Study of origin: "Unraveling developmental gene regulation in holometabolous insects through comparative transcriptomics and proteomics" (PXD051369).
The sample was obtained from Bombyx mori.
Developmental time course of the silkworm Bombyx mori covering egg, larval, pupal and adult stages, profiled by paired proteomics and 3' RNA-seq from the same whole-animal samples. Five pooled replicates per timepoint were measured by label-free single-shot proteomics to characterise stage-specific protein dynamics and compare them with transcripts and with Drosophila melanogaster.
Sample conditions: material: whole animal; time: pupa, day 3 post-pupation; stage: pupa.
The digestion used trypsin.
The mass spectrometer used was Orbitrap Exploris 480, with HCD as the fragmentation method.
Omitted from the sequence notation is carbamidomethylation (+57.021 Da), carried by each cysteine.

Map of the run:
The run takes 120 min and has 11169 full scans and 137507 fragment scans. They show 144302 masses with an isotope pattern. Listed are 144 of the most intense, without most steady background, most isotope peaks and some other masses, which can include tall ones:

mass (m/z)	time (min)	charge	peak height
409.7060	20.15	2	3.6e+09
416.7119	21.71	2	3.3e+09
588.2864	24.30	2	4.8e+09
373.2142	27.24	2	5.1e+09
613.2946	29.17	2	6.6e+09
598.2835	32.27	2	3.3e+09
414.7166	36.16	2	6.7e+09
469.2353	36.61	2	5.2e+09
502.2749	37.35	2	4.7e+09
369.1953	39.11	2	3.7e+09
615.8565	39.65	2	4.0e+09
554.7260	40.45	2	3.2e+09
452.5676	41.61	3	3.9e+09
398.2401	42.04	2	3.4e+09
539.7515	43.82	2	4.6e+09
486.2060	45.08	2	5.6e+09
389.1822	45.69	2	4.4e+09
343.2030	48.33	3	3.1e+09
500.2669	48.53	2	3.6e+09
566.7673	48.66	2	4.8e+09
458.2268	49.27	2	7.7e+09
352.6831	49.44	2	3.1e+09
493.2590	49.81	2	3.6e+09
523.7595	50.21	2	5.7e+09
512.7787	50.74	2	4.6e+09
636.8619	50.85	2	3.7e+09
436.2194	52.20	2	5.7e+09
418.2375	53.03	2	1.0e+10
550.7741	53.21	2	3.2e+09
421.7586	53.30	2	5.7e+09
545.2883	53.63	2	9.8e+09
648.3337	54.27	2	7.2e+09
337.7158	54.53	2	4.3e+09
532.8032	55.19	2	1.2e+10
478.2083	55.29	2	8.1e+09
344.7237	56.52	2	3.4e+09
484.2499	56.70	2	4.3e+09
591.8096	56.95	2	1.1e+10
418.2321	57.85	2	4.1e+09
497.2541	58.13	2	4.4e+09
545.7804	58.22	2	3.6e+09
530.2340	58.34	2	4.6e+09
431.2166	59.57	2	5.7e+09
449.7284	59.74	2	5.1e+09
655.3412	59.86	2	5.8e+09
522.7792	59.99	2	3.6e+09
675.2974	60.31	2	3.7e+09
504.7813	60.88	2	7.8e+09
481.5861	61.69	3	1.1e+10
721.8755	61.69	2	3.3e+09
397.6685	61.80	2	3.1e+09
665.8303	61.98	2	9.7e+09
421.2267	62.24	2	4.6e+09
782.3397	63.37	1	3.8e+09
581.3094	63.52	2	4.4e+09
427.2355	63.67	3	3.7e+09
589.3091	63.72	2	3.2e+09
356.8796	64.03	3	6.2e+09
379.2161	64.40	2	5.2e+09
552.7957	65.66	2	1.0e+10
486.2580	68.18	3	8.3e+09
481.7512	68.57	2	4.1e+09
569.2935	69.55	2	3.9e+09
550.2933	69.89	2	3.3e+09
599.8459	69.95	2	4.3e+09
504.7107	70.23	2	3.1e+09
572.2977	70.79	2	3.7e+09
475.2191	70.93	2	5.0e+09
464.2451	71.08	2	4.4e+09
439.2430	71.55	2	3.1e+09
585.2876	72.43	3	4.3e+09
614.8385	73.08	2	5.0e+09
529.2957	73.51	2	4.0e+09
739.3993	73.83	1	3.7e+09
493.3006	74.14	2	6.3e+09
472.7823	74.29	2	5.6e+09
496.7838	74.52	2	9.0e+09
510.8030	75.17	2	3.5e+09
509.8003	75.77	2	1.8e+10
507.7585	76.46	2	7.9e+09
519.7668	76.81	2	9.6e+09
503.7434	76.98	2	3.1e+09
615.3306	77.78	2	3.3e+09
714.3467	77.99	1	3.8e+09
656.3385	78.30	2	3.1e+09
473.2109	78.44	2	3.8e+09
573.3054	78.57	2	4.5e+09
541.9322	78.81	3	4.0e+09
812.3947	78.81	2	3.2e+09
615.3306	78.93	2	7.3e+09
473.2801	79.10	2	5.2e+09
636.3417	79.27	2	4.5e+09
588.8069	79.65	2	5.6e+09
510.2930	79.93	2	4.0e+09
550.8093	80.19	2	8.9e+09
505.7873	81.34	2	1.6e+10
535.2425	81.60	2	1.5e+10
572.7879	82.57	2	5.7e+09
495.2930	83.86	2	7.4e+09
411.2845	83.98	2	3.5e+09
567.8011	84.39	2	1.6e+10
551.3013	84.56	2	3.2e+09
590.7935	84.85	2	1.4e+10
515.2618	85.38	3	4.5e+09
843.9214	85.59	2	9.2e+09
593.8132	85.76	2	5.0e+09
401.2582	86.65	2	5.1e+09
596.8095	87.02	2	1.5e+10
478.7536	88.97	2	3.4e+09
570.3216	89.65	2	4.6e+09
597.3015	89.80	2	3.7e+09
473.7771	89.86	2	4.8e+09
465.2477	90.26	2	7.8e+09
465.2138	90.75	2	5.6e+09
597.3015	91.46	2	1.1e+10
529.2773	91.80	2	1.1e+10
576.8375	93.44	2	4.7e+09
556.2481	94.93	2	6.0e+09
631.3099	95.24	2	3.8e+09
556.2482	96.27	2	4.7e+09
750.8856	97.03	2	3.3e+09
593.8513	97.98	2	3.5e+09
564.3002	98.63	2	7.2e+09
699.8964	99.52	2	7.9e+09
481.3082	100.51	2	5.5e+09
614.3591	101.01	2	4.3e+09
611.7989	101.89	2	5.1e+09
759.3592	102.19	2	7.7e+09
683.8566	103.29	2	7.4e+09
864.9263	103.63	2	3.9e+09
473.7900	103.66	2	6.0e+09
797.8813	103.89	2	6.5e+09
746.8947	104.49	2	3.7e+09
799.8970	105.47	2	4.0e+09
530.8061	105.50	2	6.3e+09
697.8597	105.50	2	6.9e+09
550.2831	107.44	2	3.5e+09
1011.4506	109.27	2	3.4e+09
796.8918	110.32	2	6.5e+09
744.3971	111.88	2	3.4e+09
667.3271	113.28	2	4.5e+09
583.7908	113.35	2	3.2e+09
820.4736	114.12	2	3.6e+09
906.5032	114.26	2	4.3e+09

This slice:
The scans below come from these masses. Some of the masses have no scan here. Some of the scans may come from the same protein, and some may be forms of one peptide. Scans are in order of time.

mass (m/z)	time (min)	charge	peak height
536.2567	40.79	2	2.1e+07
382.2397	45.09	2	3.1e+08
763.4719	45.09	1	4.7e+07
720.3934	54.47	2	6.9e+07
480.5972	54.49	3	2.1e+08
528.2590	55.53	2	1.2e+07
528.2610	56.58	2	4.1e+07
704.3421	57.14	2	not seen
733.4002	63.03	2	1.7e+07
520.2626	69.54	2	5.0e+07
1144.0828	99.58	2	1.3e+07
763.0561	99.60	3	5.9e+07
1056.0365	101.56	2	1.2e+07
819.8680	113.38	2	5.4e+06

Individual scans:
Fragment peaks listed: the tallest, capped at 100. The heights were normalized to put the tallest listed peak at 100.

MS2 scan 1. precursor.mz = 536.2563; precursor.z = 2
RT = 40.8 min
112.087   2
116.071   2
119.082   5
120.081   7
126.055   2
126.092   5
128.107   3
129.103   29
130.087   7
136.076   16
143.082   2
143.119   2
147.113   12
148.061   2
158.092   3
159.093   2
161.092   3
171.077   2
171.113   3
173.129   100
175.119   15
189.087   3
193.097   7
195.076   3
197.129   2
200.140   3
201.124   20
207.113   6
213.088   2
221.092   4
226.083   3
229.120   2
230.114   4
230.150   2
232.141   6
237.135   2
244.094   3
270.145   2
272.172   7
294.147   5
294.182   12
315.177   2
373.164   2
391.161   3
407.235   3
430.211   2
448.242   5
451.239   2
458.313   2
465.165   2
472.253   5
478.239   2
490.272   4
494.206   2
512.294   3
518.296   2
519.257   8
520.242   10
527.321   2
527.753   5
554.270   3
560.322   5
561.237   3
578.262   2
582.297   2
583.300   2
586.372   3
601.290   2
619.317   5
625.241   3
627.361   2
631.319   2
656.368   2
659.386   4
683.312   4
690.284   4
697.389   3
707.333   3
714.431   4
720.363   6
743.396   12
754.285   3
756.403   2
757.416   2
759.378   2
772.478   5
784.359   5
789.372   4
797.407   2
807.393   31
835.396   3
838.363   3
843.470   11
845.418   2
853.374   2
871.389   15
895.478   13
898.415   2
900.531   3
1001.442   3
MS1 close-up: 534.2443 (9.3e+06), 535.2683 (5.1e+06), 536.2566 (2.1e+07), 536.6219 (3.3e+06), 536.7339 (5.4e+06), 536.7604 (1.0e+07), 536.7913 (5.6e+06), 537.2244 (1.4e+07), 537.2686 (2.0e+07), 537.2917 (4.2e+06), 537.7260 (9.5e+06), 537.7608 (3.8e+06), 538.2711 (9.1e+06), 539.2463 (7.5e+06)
Ions assigned: 147.113 (y1 +K); 294.147 (y2 +M(ox)); 407.235 (y3 +L); 554.270 (y4 +M(ox)); 683.312 (y5 +E); 784.359 (y6 +T); 871.389 (y7 +S); 201.124 (b2 +SL); 129.103 (y1-H2O); 130.087 (y1-NH3); 230.150 (y2-CH4SO); 490.272 (y4-CH4SO); 619.317 (y5-CH4SO); 720.363 (y6-CH4SO); 807.393 (y7-CH4SO); 853.374 (y7-H2O); 270.145 (b3-H2O); 173.129 (a2); 465.165 (internal-STEM(ox))
Sequence: SLSTEM(ox)LM(ox)K
Match probability: 0.99
Probably mixed in: TQEQQLIGR [z=2] - 175.119 (y1); 230.114 (b2); 232.141 (y2); 458.313 (y4); 586.372 (y5); 714.431 (y6); 843.470 (y7)

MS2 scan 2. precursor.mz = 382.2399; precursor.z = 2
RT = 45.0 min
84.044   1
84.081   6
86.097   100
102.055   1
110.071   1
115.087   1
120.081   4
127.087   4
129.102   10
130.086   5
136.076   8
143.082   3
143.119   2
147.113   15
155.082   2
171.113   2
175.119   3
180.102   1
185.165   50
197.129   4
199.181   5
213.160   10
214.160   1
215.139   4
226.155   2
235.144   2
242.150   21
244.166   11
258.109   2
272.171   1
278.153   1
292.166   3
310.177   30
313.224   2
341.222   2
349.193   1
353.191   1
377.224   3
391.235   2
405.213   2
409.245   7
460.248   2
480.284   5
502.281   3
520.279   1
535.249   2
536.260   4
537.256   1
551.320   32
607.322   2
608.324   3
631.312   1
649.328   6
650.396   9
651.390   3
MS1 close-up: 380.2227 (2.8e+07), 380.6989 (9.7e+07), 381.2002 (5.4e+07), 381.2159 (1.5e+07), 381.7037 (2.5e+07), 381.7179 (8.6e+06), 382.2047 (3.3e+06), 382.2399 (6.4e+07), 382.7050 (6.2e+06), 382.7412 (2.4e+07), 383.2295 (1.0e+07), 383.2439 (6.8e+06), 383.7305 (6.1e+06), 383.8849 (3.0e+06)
Ions assigned: 147.113 (y1 +K); 310.177 (y2 +Y); 409.245 (y3 +V); 480.284 (y4 +A); 551.320 (y5 +A); 213.160 (b2 +LV); 129.102 (y1-H2O); 130.086 (y1-NH3); 292.166 (y2-H2O); 391.235 (y3-H2O); 185.165 (a2); 115.087 (internal-AA-CO); 143.082 (internal-AA); 143.119 (internal-VA-CO); 171.113 (internal-VA); 242.150 (internal-VAA); 341.222 (internal-VAAV); 405.213 (internal-AAVY); 84.081 (immonium K-NH3); 86.097 (immonium L/I); 136.076 (immonium Y)
Sequence: LVAAVYK
Match probability: 0.99

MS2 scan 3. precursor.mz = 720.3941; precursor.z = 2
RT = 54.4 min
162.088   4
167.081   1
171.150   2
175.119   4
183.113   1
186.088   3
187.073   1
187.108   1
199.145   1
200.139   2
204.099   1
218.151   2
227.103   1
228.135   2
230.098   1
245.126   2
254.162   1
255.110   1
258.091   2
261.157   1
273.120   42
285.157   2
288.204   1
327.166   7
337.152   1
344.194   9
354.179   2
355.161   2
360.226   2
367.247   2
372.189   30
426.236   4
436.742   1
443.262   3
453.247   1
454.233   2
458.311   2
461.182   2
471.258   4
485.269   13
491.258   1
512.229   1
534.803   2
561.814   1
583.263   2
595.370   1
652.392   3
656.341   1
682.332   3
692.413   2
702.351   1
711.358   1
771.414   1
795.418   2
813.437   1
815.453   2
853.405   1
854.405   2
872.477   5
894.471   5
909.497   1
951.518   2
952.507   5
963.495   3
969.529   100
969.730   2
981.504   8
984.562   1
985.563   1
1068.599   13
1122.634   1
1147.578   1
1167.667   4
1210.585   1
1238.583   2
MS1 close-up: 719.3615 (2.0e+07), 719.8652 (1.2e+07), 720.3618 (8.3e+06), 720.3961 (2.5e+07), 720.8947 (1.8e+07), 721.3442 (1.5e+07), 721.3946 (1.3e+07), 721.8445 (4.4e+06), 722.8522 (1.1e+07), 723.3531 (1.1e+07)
Ions assigned: 175.119 (y1 +R); 288.204 (y2 +L); 458.311 (y4 +AV); 595.370 (y5 +H); 652.392 (y6 +G); 815.453 (y7 +Y); 872.477 (y8 +G); 436.742 (y8++); 969.529 (y9 +P); 485.269 (y9++); 1068.599 (y10 +V); 534.803 (y10++); 1167.667 (y11 +V); 273.120 (b3 +SGQ); 372.189 (b4 +V); 471.258 (b5 +V); 952.507 (y9-NH3); 255.110 (b3-H2O); 354.179 (b4-H2O); 355.161 (b4-NH3); 453.247 (b5-H2O); 454.233 (b5-NH3); 245.126 (a3); 344.194 (a4); 443.262 (a5); 171.150 (internal-VV-CO); 186.088 (internal-GQ); 199.145 (internal-VV); 200.139 (internal-QV-CO); 228.135 (internal-QV); 285.157 (internal-GQV); 512.229 (internal-PGYGH); 583.263 (internal-PGYGHA)
Sequence: SGQVVPGYGHAVLR
Match probability: 0.99

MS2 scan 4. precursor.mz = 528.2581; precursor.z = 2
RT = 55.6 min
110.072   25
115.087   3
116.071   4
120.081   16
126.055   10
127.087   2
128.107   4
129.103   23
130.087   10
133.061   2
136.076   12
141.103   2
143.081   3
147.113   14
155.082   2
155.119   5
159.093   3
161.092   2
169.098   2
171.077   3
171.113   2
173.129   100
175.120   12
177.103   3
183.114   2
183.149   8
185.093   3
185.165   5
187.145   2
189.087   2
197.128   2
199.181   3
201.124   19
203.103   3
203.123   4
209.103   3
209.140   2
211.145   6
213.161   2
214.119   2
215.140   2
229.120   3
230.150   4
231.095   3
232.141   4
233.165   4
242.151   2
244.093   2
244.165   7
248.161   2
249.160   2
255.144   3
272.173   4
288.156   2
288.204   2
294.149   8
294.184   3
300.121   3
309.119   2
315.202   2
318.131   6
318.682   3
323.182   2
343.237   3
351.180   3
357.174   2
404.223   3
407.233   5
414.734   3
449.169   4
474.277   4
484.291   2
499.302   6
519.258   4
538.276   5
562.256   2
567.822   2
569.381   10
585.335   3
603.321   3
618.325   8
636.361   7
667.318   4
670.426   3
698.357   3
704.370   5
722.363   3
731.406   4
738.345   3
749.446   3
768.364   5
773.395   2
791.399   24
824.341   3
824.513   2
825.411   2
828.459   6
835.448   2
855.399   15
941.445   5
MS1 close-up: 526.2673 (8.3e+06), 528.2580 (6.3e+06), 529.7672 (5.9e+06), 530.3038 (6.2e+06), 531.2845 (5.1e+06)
Relative to scan 1, this peptide measures about 16.00 Da lighter. Shared peaks include scan 1's b2, y1, y2 and y3. Moved by the same mass: that scan's y4 to 538.276, y5 to 667.318, y6 to 768.364, y7 to 855.399.
Ions assigned: 147.113 (y1 +K); 294.149 (y2 +M(ox)); 407.233 (y3 +L); 538.276 (y4 +M); 667.318 (y5 +E); 768.364 (y6 +T); 855.399 (y7 +S); 201.124 (b2 +SL); 288.156 (b3 +S); 129.103 (y1-H2O); 130.087 (y1-NH3); 230.150 (y2-CH4SO); 343.237 (y3-CH4SO); 474.277 (y4-CH4SO); 603.321 (y5-CH4SO); 704.370 (y6-CH4SO); 791.399 (y7-CH4SO); 183.114 (b2-H2O); 173.129 (a2); 519.258 (precursor-H2O++); 300.121 (internal-STE-H2O); 318.131 (internal-STE); 449.169 (internal-STEM)
Sequence: SLSTEMLM(ox)K
Match probability: 0.99
Probably mixed in: AAAHVTGGGLLHNLPR [z=3] - 143.081 (b2); 175.120 (y1); 214.119 (b3); 272.173 (y2); 351.180 (b4); 499.302 (y4); 636.361 (y5); 722.363 (b9); 749.446 (y6); 835.448 (b10)

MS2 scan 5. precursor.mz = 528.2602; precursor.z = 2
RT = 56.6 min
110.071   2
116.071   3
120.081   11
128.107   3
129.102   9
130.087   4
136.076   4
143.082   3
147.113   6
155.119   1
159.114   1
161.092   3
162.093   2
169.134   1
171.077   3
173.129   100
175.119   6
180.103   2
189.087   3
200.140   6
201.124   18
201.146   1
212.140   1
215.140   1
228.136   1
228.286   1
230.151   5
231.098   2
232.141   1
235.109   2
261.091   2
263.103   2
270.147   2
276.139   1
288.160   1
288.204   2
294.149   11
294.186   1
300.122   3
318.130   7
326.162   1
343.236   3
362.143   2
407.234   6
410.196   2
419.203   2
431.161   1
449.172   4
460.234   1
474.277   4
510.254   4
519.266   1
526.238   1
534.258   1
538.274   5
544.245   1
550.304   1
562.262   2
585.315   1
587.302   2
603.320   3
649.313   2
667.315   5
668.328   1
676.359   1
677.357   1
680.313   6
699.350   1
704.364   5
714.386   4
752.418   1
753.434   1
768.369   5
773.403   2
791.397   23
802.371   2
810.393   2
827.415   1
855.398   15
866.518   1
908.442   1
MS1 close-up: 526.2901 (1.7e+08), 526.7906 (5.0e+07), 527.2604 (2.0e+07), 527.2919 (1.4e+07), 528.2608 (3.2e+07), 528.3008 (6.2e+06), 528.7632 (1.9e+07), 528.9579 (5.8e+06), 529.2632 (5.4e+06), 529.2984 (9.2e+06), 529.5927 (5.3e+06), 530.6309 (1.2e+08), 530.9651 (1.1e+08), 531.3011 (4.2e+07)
Same precursor as scan 4. Recurring here: that scan's b3, y1, y2, y3, y4, y5, y6 and y7.
Ions assigned: 147.113 (y1 +K); 294.149 (y2 +M(ox)); 407.234 (y3 +L); 538.274 (y4 +M); 667.315 (y5 +E); 768.369 (y6 +T); 855.398 (y7 +S); 201.124 (b2 +SL); 288.160 (b3 +S); 129.102 (y1-H2O); 130.087 (y1-NH3); 230.151 (y2-CH4SO); 276.139 (y2-H2O); 343.236 (y3-CH4SO); 474.277 (y4-CH4SO); 603.320 (y5-CH4SO); 649.313 (y5-H2O); 704.364 (y6-CH4SO); 791.397 (y7-CH4SO); 270.147 (b3-H2O); 173.129 (a2); 161.092 (internal-ST-CO); 171.077 (internal-ST-H2O); 189.087 (internal-ST); 231.098 (internal-TE); 261.091 (internal-EM); 300.122 (internal-STE-H2O); 318.130 (internal-STE); 449.172 (internal-STEM)
Sequence: SLSTEMLM(ox)K
Match probability: 0.99

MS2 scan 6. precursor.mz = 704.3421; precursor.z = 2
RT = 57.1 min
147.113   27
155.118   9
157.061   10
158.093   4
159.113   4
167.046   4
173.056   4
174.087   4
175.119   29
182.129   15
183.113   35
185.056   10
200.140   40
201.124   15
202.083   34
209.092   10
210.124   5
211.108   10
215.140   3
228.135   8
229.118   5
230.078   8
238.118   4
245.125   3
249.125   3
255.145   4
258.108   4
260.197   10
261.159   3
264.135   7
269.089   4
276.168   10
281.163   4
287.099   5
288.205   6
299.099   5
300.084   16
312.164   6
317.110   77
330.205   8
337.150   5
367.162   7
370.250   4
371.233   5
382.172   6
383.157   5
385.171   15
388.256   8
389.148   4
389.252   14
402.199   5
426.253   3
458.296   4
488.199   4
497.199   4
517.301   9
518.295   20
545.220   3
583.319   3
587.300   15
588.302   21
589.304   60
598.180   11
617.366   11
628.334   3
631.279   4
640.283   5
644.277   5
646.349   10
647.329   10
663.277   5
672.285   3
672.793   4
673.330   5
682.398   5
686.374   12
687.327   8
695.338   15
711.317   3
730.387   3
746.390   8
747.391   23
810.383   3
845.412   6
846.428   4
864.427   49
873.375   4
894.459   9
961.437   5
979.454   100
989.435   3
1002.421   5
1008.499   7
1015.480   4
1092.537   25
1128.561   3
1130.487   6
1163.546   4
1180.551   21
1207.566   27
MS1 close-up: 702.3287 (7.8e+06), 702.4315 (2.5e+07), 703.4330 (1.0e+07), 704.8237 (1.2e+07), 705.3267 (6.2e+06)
Ions assigned: 147.113 (y1 +K); 260.197 (y2 +L); 388.256 (y3 +Q); 517.301 (y4 +E); 747.391 (y6 +TE); 894.459 (y7 +F); 1008.499 (y8 +N); 1180.551 (y10 +GD); 228.135 (b2 +QV); 371.233 (y3-NH3); 628.334 (y5-H2O); 210.124 (b2-H2O); 211.108 (b2-NH3); 382.172 (b4-H2O); 383.157 (b4-NH3); 497.199 (b5-NH3); 873.375 (b8-H2O); 1002.421 (b9-H2O); 1130.487 (b10-H2O); 200.140 (a2); 695.338 (precursor-H2O++); 287.099 (internal-GDN); 488.199 (internal-TEEQ)
Sequence: QVGDNFTEEQLK
Match probability: 0.99

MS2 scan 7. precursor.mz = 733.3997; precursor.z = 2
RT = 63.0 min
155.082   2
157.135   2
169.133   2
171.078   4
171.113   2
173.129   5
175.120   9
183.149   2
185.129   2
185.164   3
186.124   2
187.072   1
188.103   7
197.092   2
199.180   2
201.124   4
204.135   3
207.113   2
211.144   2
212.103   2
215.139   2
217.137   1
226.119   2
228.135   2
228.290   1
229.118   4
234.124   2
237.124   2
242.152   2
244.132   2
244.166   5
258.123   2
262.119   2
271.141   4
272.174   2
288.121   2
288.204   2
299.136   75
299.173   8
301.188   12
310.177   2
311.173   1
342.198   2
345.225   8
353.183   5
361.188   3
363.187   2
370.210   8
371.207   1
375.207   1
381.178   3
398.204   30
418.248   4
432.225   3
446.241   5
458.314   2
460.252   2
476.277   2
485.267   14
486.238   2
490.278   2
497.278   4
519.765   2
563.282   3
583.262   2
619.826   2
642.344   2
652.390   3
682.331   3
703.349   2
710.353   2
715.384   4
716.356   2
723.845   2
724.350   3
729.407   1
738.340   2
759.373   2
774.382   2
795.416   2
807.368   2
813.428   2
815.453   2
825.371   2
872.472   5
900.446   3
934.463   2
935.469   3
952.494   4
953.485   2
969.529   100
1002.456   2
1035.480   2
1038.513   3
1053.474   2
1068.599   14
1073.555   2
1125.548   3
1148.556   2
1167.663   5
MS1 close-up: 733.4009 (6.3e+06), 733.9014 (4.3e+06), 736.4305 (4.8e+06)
Against scan 3, the neutral mass is about 26.01 Da heavier. The peaks in common include that scan's y4, y6, y7, y8, y9, y9++, y10 and y11. Shifted by that mass: that scan's b3 to 299.136, b4 to 398.204, b5 to 497.278.
Ions assigned: 175.120 (y1 +R); 288.204 (y2 +L); 458.314 (y4 +AV); 652.390 (y6 +GH); 815.453 (y7 +Y); 872.472 (y8 +G); 969.529 (y9 +P); 485.267 (y9++); 1068.599 (y10 +V); 1167.663 (y11 +V); 171.078 (b2 +(+26)-SG); 299.136 (b3 +Q); 398.204 (b4 +V); 497.278 (b5 +V); 952.494 (y9-NH3); 381.178 (b4-NH3); 271.141 (a3); 370.210 (a4); 155.082 (internal-PG); 171.113 (internal-AV); 228.135 (internal-QV); 583.262 (internal-PGYGHA)
Sequence: (+26)-SGQVVPGYGHAVLR
Match probability: 0.85
Close rivals: something unlisted [0.15]

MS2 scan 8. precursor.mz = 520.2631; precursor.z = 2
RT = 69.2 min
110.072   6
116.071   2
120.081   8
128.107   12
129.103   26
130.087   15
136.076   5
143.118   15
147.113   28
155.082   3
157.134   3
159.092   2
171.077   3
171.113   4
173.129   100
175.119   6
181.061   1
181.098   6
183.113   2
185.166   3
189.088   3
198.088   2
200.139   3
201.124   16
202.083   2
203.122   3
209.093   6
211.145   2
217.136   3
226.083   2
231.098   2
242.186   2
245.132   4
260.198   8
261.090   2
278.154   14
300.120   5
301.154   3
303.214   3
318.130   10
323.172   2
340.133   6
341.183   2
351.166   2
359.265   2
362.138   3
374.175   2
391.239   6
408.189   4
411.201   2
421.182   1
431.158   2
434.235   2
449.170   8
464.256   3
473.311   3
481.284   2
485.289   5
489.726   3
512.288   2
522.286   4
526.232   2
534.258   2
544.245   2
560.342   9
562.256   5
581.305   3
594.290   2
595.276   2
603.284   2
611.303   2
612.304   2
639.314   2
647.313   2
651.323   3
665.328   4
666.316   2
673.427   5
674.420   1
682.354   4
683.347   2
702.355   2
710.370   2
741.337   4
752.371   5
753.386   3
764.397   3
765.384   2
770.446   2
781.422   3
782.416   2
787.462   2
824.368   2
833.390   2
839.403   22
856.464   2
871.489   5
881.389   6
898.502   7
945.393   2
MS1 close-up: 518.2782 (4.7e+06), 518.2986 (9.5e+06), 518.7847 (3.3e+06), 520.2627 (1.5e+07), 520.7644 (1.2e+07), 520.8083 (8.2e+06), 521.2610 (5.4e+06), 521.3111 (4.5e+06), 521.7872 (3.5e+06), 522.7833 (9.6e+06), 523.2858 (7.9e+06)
Relative to scan 4, the neutral mass is about 15.99 Da lighter. The peaks in common include scan 4's b2 and y1. Moved by the same mass: scan 4's y2 to 278.154, y3 to 391.239, y5 to 651.323, y6 to 752.371, y7 to 839.403.
Ions assigned: 147.113 (y1 +K); 278.154 (y2 +M); 391.239 (y3 +L); 651.323 (y5 +EM); 752.371 (y6 +T); 839.403 (y7 +S); 201.124 (b2 +SL); 129.103 (y1-H2O); 130.087 (y1-NH3); 411.201 (y7-H2O++); 183.113 (b2-H2O); 173.129 (a2); 300.120 (internal-STE-H2O); 318.130 (internal-STE); 362.138 (internal-TEM); 374.175 (internal-EML); 449.170 (internal-STEM)
Sequence: SLSTEMLMK
Match probability: 0.99

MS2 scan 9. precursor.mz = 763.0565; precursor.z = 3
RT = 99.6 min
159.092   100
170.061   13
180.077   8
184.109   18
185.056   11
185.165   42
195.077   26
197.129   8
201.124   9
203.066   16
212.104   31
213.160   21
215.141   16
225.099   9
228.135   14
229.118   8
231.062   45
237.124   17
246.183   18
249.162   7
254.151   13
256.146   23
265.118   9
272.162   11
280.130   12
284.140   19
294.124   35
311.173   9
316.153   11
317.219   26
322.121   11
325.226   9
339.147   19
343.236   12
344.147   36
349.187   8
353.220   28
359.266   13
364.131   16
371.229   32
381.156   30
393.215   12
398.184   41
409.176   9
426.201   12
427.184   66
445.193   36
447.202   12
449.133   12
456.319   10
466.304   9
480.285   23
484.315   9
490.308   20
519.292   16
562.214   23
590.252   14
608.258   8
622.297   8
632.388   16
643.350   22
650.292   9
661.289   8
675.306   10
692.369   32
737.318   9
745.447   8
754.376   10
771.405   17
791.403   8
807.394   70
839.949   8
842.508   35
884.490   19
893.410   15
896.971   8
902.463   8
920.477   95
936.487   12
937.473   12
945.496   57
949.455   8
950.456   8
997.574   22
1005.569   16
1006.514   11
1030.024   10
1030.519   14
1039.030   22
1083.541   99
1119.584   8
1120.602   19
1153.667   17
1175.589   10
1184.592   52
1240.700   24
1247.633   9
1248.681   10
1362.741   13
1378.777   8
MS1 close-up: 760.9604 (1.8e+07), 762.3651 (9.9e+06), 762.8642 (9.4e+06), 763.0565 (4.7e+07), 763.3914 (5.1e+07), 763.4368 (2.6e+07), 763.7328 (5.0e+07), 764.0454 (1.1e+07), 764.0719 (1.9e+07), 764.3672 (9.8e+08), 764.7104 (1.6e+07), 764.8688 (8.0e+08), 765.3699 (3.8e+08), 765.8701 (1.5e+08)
Ions assigned: 317.219 (y3 +GLK); 480.285 (y4 +Y); 643.350 (y5 +Y); 771.405 (y6 +Q); 884.490 (y7 +L); 997.574 (y8 +L); 1153.667 (y10 +GV); 1240.700 (y11 +S); 839.949 (y15++); 896.971 (y16++ +N); 945.496 (y17++ +P); 212.104 (b2 +NP); 398.184 (b3 +W); 754.376 (y6-NH3); 936.487 (y17-H2O++); 1030.024 (y18-NH3++); 195.077 (b2-NH3); 381.156 (b3-NH3); 184.109 (a2); 311.173 (internal-PNV); 426.201 (internal-PNVD); 650.292 (internal-PNVDSH); 159.092 (immonium W); 1030.519 (y18-NH3++ isotope)
Sequence: NPWPNVDSHSGVLLQYYGLK
Match probability: 0.99

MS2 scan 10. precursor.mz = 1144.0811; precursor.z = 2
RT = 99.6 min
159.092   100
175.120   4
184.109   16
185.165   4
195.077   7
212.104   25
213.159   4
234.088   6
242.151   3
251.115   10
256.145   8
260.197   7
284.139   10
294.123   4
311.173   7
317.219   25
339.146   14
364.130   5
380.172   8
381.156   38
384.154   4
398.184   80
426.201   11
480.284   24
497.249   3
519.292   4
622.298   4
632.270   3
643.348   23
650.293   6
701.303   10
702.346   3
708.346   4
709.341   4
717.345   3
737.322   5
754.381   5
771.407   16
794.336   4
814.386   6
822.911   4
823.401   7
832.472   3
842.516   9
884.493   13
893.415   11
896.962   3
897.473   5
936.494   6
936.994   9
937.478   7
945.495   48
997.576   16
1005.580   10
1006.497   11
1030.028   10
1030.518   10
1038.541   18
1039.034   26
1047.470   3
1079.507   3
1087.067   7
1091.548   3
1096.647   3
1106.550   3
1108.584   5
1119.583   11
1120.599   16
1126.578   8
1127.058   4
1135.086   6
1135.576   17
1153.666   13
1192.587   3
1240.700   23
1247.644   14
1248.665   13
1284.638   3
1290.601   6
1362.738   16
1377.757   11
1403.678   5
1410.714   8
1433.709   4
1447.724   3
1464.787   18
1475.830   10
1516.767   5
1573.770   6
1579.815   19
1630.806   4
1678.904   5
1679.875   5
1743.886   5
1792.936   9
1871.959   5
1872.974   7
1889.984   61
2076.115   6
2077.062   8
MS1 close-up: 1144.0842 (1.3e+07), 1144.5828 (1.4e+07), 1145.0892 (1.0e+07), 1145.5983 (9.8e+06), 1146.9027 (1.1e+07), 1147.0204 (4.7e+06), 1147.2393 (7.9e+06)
Same neutral mass as scan 9, in a different charge state and at about the same time. Shared peaks include that scan's y5, y6, y7, y8, y10, y11, y16++ and y17++.
Ions assigned: 260.197 (y2 +LK); 317.219 (y3 +G); 480.284 (y4 +Y); 643.348 (y5 +Y); 771.407 (y6 +Q); 884.493 (y7 +L); 997.576 (y8 +L); 1096.647 (y9 +V); 1153.666 (y10 +G); 1240.700 (y11 +S); 1377.757 (y12 +H); 1464.787 (y13 +S); 1579.815 (y14 +D); 1678.904 (y15 +V); 1792.936 (y16 +N); 896.962 (y16++); 1889.984 (y17 +P); 945.495 (y17++); 1038.541 (y18++ +W); 1087.067 (y19++ +P); 212.104 (b2 +NP); 398.184 (b3 +W); 708.346 (b6 +PNV); 1047.470 (b9 +DSH); 1290.601 (b12 +SGV); 1403.678 (b13 +L); 702.346 (b13++); 1516.767 (b14 +L); 822.911 (b15++ +Q); 754.381 (y6-NH3); 1871.959 (y17-H2O); 1872.974 (y17-NH3); 936.494 (y17-H2O++); 1030.028 (y18-NH3++); 195.077 (b2-NH3); 380.172 (b3-H2O); 381.156 (b3-NH3); 184.109 (a2); 1135.086 (precursor-H2O++); 1135.576 (precursor-NH3++); 185.165 (internal-VL-CO); 213.159 (internal-VL); 242.151 (internal-LQ); 256.145 (internal-PW-CO); 284.139 (internal-PW); 311.173 (internal-PNV); 384.154 (internal-YYG); 426.201 (internal-PNVD); 650.293 (internal-PNVDSH); 159.092 (immonium W); 936.994 (y17-H2O++ isotope); 1039.034 (y18++ isotope)
Sequence: NPWPNVDSHSGVLLQYYGLK
Match probability: 0.99

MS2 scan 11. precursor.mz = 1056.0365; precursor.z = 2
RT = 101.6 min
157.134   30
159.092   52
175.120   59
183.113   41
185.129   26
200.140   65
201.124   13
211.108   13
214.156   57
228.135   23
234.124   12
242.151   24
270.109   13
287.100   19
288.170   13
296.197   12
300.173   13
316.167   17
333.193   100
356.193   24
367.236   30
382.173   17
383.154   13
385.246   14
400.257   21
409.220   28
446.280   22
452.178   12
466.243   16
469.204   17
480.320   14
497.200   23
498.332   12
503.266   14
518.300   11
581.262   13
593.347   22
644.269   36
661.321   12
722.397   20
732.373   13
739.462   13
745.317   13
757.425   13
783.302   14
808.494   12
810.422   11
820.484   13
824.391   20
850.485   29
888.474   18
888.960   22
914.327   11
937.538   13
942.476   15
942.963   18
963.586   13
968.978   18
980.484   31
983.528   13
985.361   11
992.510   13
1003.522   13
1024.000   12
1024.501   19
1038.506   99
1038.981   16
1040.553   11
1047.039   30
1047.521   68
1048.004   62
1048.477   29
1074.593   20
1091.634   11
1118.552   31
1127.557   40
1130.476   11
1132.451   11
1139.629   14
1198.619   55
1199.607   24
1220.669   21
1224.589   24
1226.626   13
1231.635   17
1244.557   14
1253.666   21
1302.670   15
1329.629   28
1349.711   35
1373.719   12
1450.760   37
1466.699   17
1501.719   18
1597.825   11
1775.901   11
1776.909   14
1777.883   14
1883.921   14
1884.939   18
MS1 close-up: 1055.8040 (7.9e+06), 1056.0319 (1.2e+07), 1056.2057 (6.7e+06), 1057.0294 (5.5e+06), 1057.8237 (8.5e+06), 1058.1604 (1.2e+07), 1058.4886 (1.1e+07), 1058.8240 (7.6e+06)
Relative to scan 6, this peptide measures about 703.39 Da heavier. Shared peaks include that scan's b2. Shifted by that mass: scan 6's y1 to 850.485 (y6 here), y3 to 1091.634 (y8 here), y4 to 1220.669 (y9 here), y6 to 1450.760 (y11 here), y7 to 1597.825 (y12 here).
Ions assigned: 333.193 (y2 +WK); 446.280 (y3 +I); 593.347 (y4 +F); 722.397 (y5 +E); 850.485 (y6 +K); 1091.634 (y8 +QL); 1220.669 (y9 +E); 1349.711 (y10 +E); 1450.760 (y11 +T); 1597.825 (y12 +F); 1883.921 (y15 +GDN); 942.476 (y15++); 228.135 (b2 +QV); 316.167 (y2-NH3); 1074.593 (y8-NH3); 211.108 (b2-NH3); 382.173 (b4-H2O); 383.154 (b4-NH3); 497.200 (b5-NH3); 644.269 (b6-NH3); 745.317 (b7-NH3); 1130.476 (b10-H2O); 1244.557 (b11-NH3); 824.391 (b14-H2O++); 200.140 (a2); 1047.039 (precursor-H2O++); 1047.521 (precursor-NH3++); 287.100 (internal-GDN); 518.300 (internal-LKEF); 159.092 (immonium W); 1884.939 (y15 isotope)
Sequence: QVGDNFTEEQLKEFIWK
Match probability: 0.90

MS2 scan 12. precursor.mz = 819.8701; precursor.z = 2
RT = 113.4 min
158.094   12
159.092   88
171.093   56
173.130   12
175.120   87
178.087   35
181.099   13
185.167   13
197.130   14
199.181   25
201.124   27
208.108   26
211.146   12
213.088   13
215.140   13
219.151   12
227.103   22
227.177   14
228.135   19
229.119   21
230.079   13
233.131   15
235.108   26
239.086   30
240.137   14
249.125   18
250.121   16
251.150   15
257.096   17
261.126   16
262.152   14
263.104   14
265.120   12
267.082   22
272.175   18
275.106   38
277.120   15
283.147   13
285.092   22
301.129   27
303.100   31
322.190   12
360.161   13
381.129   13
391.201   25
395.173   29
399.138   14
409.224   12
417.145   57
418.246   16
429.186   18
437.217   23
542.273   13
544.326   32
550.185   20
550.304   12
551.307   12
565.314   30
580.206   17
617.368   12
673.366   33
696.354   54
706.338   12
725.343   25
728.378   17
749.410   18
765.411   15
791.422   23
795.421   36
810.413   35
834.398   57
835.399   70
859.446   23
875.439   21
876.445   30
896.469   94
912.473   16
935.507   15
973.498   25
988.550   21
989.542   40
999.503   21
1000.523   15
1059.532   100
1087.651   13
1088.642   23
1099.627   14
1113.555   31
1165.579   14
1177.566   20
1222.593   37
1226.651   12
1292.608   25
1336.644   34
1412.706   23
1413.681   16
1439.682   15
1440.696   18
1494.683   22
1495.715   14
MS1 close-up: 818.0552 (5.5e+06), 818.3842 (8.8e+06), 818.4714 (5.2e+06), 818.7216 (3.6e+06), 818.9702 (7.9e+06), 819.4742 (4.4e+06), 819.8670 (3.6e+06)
Ions assigned: 175.120 (y1 +R); 262.152 (y2 +S); 418.246 (y4 +GV); 565.314 (y5 +F); 696.354 (y6 +M); 795.421 (y7 +V); 896.469 (y8 +T); 1059.532 (y9 +Y); 1222.593 (y10 +Y); 1336.644 (y11 +N); 303.100 (b2 +(+26)-EM(ox)); 417.145 (b3 +N); 580.206 (b4 +Y); 158.094 (y1-NH3); 285.092 (b2-H2O); 399.138 (b3-H2O); 275.106 (a2); 391.201 (internal-FGVS)
Sequence: (+26)-EM(ox)NYYTVMFGVSR
Match probability: 0.90

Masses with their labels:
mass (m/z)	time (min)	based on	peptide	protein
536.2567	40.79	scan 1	SLSTEM(ox)LM(ox)K	Citrate synthase (A0A8R1WJA5)
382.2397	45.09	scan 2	LVAAVYK	Citrate synthase (A0A8R1WJA5)
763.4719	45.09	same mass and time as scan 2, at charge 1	LVAAVYK	Citrate synthase (A0A8R1WJA5)
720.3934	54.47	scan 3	SGQVVPGYGHAVLR	Citrate synthase (A0A8R1WJA5)
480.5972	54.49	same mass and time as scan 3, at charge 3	SGQVVPGYGHAVLR	Citrate synthase (A0A8R1WJA5)
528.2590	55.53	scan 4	SLSTEMLM(ox)K	Citrate synthase (A0A8R1WJA5)
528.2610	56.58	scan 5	SLSTEMLM(ox)K	Citrate synthase (A0A8R1WJA5)
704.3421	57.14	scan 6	QVGDNFTEEQLK	Citrate synthase (A0A8R1WJA5)
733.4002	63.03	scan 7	(+26)-SGQVVPGYGHAVLR	Citrate synthase (A0A8R1WJA5)
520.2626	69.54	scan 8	SLSTEMLMK	Citrate synthase (A0A8R1WJA5)
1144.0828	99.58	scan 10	NPWPNVDSHSGVLLQYYGLK	Citrate synthase (A0A8R1WJA5)
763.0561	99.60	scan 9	NPWPNVDSHSGVLLQYYGLK	Citrate synthase (A0A8R1WJA5)
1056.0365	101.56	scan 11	QVGDNFTEEQLKEFIWK	Citrate synthase (A0A8R1WJA5)
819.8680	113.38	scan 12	(+26)-EM(ox)NYYTVMFGVSR	Citrate synthase (A0A8R1WJA5)

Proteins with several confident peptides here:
- Scans 1, 2, 3, 4, 5, 6, 7, 8, 9, 10, 11 and 12: 7 peptides of Citrate synthase (101737646, A0A8R1WJA5). These scans cover residues 320-336, 340-353, 378-384, 398-430 and 453-461 of its 465 residues.